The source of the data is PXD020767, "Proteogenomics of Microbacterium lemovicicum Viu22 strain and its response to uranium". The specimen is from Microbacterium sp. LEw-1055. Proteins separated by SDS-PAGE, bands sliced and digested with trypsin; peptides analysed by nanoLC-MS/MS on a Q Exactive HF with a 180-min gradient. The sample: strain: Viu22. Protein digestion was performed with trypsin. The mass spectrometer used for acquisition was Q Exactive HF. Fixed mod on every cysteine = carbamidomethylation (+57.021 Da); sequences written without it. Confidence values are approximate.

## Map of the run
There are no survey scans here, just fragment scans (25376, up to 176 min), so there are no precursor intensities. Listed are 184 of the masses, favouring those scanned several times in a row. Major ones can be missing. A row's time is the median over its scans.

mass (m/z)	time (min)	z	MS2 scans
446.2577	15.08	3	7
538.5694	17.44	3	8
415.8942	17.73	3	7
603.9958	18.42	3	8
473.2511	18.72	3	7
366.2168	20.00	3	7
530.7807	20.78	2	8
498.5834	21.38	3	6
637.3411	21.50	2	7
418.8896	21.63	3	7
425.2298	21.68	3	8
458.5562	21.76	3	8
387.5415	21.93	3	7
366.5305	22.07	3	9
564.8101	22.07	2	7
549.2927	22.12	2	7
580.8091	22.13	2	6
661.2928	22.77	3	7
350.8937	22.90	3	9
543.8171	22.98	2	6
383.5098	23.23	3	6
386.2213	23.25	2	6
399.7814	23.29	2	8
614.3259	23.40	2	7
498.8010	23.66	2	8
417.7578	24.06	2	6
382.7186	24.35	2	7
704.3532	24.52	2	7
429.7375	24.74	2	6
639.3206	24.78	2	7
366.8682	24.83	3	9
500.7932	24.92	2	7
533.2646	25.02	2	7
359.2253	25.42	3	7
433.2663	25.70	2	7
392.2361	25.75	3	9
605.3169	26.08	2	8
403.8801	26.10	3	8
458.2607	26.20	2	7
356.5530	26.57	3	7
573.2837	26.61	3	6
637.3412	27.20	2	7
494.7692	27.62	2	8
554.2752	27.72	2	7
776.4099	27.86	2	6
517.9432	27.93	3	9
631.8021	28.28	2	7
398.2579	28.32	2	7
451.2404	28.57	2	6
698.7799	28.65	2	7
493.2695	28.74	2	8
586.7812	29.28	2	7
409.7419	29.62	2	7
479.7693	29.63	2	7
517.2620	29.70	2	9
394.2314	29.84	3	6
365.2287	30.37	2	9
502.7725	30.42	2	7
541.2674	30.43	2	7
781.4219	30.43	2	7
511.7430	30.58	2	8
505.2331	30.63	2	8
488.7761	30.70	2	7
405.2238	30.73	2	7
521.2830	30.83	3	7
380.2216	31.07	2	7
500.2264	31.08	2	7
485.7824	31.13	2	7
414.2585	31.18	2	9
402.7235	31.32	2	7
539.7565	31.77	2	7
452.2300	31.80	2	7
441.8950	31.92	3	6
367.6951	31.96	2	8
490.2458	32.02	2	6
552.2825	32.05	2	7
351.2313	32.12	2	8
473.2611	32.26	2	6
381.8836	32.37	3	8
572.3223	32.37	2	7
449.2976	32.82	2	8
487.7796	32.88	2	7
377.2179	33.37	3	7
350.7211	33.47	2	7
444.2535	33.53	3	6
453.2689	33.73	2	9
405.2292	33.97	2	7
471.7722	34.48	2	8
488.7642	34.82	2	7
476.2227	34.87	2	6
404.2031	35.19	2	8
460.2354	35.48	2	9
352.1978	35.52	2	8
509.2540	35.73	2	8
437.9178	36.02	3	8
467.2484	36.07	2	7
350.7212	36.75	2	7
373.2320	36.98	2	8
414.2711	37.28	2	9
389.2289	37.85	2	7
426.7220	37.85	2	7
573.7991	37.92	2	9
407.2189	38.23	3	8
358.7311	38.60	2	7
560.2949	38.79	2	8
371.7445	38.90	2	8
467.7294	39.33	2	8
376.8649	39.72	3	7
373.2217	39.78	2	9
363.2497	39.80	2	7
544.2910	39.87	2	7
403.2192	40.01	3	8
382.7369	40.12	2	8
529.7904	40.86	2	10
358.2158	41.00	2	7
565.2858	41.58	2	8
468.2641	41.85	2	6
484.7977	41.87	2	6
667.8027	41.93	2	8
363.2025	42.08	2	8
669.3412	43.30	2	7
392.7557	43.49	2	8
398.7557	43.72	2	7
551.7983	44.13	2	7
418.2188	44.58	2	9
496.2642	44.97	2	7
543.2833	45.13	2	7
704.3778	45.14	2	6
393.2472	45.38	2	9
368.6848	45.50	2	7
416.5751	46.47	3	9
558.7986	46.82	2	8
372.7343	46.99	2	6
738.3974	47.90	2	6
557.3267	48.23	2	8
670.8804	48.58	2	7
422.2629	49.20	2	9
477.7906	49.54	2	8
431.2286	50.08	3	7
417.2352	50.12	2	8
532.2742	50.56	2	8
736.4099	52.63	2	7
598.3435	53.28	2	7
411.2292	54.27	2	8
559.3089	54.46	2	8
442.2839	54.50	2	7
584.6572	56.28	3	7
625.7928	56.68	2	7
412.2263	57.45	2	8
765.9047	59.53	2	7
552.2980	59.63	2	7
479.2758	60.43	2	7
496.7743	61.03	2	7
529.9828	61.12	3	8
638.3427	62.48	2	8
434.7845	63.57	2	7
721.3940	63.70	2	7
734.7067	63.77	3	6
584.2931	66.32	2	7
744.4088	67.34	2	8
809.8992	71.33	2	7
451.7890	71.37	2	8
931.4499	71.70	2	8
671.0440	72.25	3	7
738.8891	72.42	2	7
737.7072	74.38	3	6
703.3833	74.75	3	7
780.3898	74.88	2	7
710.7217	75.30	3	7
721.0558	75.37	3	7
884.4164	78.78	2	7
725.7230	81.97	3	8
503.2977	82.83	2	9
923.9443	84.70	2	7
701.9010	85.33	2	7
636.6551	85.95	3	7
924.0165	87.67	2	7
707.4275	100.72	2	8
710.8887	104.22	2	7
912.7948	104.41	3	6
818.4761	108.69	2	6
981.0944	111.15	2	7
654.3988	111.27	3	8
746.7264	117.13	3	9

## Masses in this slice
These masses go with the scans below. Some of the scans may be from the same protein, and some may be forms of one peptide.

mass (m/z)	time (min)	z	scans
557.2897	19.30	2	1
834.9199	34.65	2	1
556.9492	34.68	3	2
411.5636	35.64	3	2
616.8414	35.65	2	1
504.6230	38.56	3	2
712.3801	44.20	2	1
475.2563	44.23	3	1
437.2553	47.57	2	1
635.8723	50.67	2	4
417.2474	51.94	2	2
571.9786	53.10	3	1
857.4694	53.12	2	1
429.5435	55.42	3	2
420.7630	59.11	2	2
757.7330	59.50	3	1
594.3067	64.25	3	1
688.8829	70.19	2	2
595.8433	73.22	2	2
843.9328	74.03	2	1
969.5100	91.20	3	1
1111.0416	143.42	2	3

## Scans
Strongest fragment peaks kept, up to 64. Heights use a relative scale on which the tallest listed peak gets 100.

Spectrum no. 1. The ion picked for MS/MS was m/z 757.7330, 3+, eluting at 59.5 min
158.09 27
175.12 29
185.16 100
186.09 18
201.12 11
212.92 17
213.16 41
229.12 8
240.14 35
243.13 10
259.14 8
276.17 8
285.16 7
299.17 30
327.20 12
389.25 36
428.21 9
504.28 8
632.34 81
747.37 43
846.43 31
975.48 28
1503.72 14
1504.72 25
Putative IDs:
- LVNALEKPTSGSVEVDGADITR [very high, 99%]
Marked peaks:
175.12: y1
276.17: y2
389.25: y3
504.28: y4
632.34: y6
747.37: y7
846.43: y8
975.48: y9
1503.72: y15
213.16: b2
327.20: b3
158.09: y1-NH3
259.14: y2-NH3
185.16: a2
186.09: internal NA
201.12: internal VE-CO
229.12: internal VE
243.13: internal LE
285.16: internal VNA
299.17: internal NAL
428.21: internal NALE
1504.72: y15 iso1

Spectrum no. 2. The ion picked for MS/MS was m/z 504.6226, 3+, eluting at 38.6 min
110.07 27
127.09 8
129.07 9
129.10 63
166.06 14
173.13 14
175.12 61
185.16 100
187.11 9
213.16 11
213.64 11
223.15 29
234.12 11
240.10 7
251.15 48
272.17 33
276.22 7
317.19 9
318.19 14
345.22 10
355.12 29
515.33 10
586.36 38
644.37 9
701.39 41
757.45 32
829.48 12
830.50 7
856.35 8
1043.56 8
Putative IDs:
- LVQQDVKDAGIAVR [very high, 99%]
Marked peaks:
175.12: y1
345.22: y3
515.33: y5
586.36: y6
701.39: y7
213.16: b2
185.16: a2
129.07: internal AG

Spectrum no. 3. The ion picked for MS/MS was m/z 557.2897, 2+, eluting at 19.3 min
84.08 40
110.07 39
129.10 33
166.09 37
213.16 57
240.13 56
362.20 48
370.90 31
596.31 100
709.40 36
Putative IDs:
- GTVM[Oxidation]LPHGTGK [high, 90%]
Marked peaks:
362.20: y4
596.31: y6
709.40: y7
129.10: y1-H2O
240.13: b3-H2O
84.08: immonium K-NH3
110.07: immonium H

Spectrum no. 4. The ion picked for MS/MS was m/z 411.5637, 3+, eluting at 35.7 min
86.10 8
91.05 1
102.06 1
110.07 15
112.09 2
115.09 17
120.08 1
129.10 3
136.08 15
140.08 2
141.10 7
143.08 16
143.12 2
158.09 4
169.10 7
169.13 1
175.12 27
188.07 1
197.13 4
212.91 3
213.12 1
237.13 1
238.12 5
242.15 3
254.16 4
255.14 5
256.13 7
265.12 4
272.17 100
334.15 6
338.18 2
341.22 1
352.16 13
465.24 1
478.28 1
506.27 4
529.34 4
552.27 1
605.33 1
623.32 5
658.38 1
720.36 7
Putative IDs:
- AAVPASIHVDPR [high, 90%]
Marked peaks:
175.12: y1
272.17: y2
143.08: b2
242.15: b3
158.09: y1-NH3
254.16: y2-H2O
255.14: y2-NH3
115.09: a2
141.10: internal PA-CO
169.10: internal PA
169.13: internal VP-CO
197.13: internal VP
237.13: internal HV
238.12: internal PAS-H2O
256.13: internal PAS
338.18: internal SIH
352.16: internal HVD
506.27: internal PASIH
86.10: immonium L/I
110.07: immonium H
112.09: immonium R-NH3

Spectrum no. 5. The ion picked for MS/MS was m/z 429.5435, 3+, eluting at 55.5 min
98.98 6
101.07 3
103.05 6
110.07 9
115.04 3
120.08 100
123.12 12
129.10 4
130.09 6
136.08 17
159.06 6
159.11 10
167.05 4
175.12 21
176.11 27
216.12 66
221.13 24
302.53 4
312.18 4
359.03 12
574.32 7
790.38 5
Putative IDs:
- FTTFTDYVHR [high, 90%]
Marked peaks:
175.12: y1
312.18: y2
574.32: y4
790.38: y6
221.13: a2
110.07: immonium H
120.08: immonium F
136.08: immonium Y

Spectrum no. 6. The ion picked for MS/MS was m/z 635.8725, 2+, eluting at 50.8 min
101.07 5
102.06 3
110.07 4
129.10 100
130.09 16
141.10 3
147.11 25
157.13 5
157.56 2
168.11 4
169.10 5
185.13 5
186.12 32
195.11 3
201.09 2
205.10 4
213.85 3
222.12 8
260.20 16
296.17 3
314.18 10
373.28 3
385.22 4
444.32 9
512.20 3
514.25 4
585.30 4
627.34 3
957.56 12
Putative IDs:
- GKQAEEALAILK [very high, 99%]
Protein: Large ribosomal subunit protein uL22 (rplV, A0A147F585, Microbacterium testaceum)
Marked peaks:
147.11: y1
260.20: y2
373.28: y3
444.32: y4
957.56: y9
186.12: b2
314.18: b3
385.22: b4
514.25: b5
129.10: y1-H2O
130.09: y1-NH3
168.11: b2-H2O
169.10: b2-NH3
296.17: b3-H2O
157.13: internal AL-CO
185.13: internal AL
201.09: internal AE
101.07: immonium Q
102.06: immonium E

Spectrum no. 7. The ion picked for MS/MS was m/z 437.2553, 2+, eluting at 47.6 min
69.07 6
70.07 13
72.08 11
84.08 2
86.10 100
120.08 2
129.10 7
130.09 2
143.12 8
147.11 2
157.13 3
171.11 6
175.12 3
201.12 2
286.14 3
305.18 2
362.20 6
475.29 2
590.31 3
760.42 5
Putative IDs:
- IGIDIGGTK [very high, 99%]
Marked peaks:
147.11: y1
305.18: y3
362.20: y4
475.29: y5
590.31: y6
760.42: y8
171.11: b2
129.10: y1-H2O
130.09: y1-NH3
143.12: a2
286.14: internal GID
84.08: immonium K-NH3
86.10: immonium L/I

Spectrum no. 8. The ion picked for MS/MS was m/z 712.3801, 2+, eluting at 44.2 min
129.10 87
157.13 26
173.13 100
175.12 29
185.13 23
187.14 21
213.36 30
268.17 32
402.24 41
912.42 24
Putative IDs:
- LATLLEEHDGAVR [high, 90%]
Marked peaks:
175.12: y1
402.24: y4
912.42: y8
185.13: b2
268.17: b3-H2O
157.13: a2

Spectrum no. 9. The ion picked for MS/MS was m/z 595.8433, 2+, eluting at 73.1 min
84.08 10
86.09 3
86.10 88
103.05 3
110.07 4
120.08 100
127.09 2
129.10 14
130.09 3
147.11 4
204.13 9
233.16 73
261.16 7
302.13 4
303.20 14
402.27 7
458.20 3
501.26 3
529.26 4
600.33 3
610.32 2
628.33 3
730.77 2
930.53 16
Putative IDs:
- FIGGISDVVVGK [high, 90%]
Marked peaks:
147.11: y1
204.13: y2
303.20: y3
402.27: y4
930.53: y10
261.16: b2
129.10: y1-H2O
130.09: y1-NH3
233.16: a2
302.13: internal SDV
84.08: immonium K-NH3
86.10: immonium L/I
120.08: immonium F

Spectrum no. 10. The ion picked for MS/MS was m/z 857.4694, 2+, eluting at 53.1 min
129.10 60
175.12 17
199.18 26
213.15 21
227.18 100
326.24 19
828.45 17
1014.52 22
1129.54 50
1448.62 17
Putative IDs:
- IIVMKDGEIVEAGPSR [high, 90%]
Marked peaks:
175.12: y1
828.45: y8
1014.52: y10
1129.54: y11
227.18: b2
326.24: b3
199.18: a2

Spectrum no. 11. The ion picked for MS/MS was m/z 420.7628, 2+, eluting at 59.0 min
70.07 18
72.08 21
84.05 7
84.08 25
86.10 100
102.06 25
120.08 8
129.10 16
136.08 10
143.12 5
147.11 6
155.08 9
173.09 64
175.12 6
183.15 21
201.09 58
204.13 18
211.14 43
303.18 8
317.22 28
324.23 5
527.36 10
Putative IDs:
- AELPLIGK [very high, 99%]
Marked peaks:
147.11: y1
204.13: y2
317.22: y3
527.36: y5
201.09: b2
129.10: y1-H2O
173.09: a2
183.15: internal LP-CO
211.14: internal LP
324.23: internal LPL
70.07: immonium P
84.05: immonium E-H2O
84.08: immonium K-NH3
86.10: immonium L/I
102.06: immonium E

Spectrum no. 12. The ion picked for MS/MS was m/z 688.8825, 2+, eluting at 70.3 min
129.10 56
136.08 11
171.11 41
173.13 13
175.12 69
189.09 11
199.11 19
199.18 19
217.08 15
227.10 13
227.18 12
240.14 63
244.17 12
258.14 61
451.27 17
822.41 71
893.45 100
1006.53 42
Putative IDs:
- IGSLLAGQADYIR [very high, 99%]
Marked peaks:
175.12: y1
451.27: y3
822.41: y7
893.45: y8
1006.53: y9
171.11: b2
258.14: b3
240.14: b3-H2O
199.18: internal LL-CO
227.18: internal LL
136.08: immonium Y

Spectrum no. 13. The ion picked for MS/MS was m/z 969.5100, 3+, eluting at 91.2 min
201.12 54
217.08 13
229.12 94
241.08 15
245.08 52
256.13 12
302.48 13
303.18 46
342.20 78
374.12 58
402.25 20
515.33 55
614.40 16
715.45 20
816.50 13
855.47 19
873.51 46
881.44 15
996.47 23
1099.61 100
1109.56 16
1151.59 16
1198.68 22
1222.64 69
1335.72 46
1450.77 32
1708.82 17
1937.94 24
Putative IDs:
- IDLLDERPQAAIDEEVEPGTTVLVQR [very high, 98%]
Marked peaks:
303.18: y2
402.25: y3
515.33: y4
614.40: y5
715.45: y6
816.50: y7
873.51: y8
1099.61: y10
1198.68: y11
229.12: b2
342.20: b3
855.47: b7
1151.59: b10
1222.64: b11
1335.72: b12
1450.77: b13
1708.82: b15
201.12: a2
217.08: internal DE-CO
245.08: internal DE
374.12: internal DEE

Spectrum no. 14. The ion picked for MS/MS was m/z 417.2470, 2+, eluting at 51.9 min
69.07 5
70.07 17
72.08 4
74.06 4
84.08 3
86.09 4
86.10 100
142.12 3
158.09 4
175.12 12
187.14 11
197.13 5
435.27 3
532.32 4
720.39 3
Putative IDs:
- ITSPLFR [very high, 98%]
Marked peaks:
175.12: y1
435.27: y3
532.32: y4
720.39: y6
158.09: y1-NH3
197.13: b2-H2O
187.14: a2
70.07: immonium P
74.06: immonium T
86.10: immonium L/I

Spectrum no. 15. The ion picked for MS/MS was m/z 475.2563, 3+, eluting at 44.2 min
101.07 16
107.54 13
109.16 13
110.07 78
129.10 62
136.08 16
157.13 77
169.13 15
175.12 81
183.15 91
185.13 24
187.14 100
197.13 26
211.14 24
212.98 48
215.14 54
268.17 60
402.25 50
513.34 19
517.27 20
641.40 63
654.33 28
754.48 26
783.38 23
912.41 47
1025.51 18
The same neutral mass as scan 8, in a different charge state and at about the same time. Recurring here: scan 8's b2, y1, y4 and y8.
Putative IDs:
- LATLLEEHDGAVR [very high, 99%]
Marked peaks:
175.12: y1
402.25: y4
517.27: y5
654.33: y6
783.38: y7
912.41: y8
1025.51: y9
185.13: b2
268.17: b3-H2O
157.13: a2
187.14: internal TL-CO
197.13: internal TL-H2O
215.14: internal TL
110.07: immonium H

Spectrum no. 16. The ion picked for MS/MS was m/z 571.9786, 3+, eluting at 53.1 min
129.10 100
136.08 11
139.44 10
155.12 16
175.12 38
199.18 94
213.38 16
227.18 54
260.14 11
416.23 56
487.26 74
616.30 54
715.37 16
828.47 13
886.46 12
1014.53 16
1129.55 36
Same neutral mass as scan 10, at another charge and at about the same time. Recurring here: that scan's b2, y1, y10 and y11.
Putative IDs:
- IIVMKDGEIVEAGPSR [very high, 99%]
Marked peaks:
175.12: y1
416.23: y4
487.26: y5
616.30: y6
715.37: y7
1014.53: y10
1129.55: y11
227.18: b2
199.18: a2
260.14: internal MK

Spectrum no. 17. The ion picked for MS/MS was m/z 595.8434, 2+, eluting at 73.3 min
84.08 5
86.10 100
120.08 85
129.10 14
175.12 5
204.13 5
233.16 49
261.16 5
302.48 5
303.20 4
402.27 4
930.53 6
Same precursor as scan 9 and at about the same time. Recurring here: scan 9's b2, y2, y3, y4 and y10.
Putative IDs:
- FIGGISDVVVGK [high, 90%]
Marked peaks:
204.13: y2
303.20: y3
402.27: y4
930.53: y10
261.16: b2
129.10: y1-H2O
233.16: a2
84.08: immonium K-NH3
86.10: immonium L/I
120.08: immonium F

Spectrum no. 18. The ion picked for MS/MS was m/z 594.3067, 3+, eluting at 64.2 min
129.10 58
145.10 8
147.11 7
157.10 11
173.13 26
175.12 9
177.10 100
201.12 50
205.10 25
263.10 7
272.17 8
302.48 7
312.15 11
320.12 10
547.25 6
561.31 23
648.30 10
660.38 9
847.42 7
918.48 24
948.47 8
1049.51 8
Putative IDs:
- GFDITVVTTAKTDAEGR [very high, 99%]
Marked peaks:
175.12: y1
547.25: y5
648.30: y6
847.42: y8
948.47: y9
1049.51: y10
205.10: b2
320.12: b3
177.10: a2
173.13: internal TV-CO
201.12: internal TV
263.10: internal FD

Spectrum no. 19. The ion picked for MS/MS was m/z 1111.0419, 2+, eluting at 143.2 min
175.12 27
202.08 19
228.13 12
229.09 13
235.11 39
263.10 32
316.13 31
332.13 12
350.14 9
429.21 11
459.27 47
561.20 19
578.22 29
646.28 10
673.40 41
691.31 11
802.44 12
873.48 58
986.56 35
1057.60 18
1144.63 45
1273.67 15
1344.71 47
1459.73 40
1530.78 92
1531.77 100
Putative IDs:
- DFSNNIADAESAIAETIGNLR [very high, 99%]
Marked peaks:
175.12: y1
459.27: y4
673.40: y6
802.44: y7
873.48: y8
986.56: y9
1057.60: y10
1144.63: y11
1273.67: y12
1344.71: y13
1459.73: y14
1530.78: y15
263.10: b2
350.14: b3
578.22: b5
691.31: b6
332.13: b3-H2O
561.20: b5-NH3
235.11: a2
202.08: internal SN
228.13: internal NI
229.09: internal NN
316.13: internal SNN
429.21: internal SNNI

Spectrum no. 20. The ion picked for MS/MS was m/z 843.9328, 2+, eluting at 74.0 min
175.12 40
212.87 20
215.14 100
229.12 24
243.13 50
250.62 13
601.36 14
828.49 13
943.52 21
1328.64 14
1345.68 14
Putative IDs:
- EIVEDSADQVVEVVR [high, 90%]
Marked peaks:
175.12: y1
601.36: y5
828.49: y7
943.52: y8
243.13: b2
1328.64: y12-NH3
215.14: a2
229.12: internal VE

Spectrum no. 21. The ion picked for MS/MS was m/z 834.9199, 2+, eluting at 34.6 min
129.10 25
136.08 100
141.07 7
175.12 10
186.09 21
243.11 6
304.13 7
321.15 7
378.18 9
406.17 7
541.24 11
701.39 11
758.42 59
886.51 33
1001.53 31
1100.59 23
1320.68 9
Putative IDs:
- GGAYGYVDKGPTGATVR [very high, 99%]
Marked peaks:
175.12: y1
701.39: y7
758.42: y8
886.51: y9
1001.53: y10
1100.59: y11
1320.68: y13
186.09: b3
406.17: b5
378.18: a5
136.08: immonium Y

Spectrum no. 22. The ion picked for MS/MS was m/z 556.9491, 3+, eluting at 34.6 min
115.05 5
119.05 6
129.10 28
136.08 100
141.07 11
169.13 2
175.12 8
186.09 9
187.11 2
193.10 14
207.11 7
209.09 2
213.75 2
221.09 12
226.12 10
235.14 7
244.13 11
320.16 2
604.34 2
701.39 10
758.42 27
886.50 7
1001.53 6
The same neutral mass as scan 21, in a different charge state and at about the same time. Recurring here: scan 21's b3, y1, y7, y8, y9 and y10.
Putative IDs:
- GGAYGYVDKGPTGATVR [very high, 99%]
Marked peaks:
175.12: y1
604.34: y6
701.39: y7
758.42: y8
886.50: y9
1001.53: y10
115.05: b2
186.09: b3
193.10: internal YG-CO
221.09: internal YG
244.13: internal DK
320.16: internal GYV
136.08: immonium Y

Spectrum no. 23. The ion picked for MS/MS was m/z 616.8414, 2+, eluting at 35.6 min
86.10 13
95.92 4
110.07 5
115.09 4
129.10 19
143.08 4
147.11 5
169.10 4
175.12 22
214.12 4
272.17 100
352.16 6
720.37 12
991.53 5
The same neutral mass as scan 4, in a different charge state and at about the same time. The peaks in common include scan 4's b2, y1 and y2.
Putative IDs:
- AAVPASIHVDPR [high, 90%]
Marked peaks:
175.12: y1
272.17: y2
991.53: y9
143.08: b2
115.09: a2
169.10: internal PA
352.16: internal HVD
86.10: immonium L/I
110.07: immonium H

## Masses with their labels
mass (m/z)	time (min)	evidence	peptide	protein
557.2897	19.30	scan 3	GTVM[Oxidation]LPHGTGK	-
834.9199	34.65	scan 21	GGAYGYVDKGPTGATVR	-
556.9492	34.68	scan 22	GGAYGYVDKGPTGATVR	-
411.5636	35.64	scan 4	AAVPASIHVDPR	-
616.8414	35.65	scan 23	AAVPASIHVDPR	-
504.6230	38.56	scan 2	LVQQDVKDAGIAVR	-
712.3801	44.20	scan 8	LATLLEEHDGAVR	-
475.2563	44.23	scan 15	LATLLEEHDGAVR	-
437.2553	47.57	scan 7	IGIDIGGTK	-
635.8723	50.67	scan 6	GKQAEEALAILK	rplV
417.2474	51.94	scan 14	ITSPLFR	-
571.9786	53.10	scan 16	IIVMKDGEIVEAGPSR	-
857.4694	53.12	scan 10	IIVMKDGEIVEAGPSR	-
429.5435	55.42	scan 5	FTTFTDYVHR	-
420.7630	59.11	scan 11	AELPLIGK	-
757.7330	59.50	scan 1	LVNALEKPTSGSVEVDGADITR	-
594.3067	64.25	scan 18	GFDITVVTTAKTDAEGR	-
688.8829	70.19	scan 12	IGSLLAGQADYIR	-
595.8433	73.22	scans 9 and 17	FIGGISDVVVGK	-
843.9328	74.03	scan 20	EIVEDSADQVVEVVR	-
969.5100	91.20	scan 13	IDLLDERPQAAIDEEVEPGTTVLVQR	-
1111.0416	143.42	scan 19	DFSNNIADAESAIAETIGNLR	-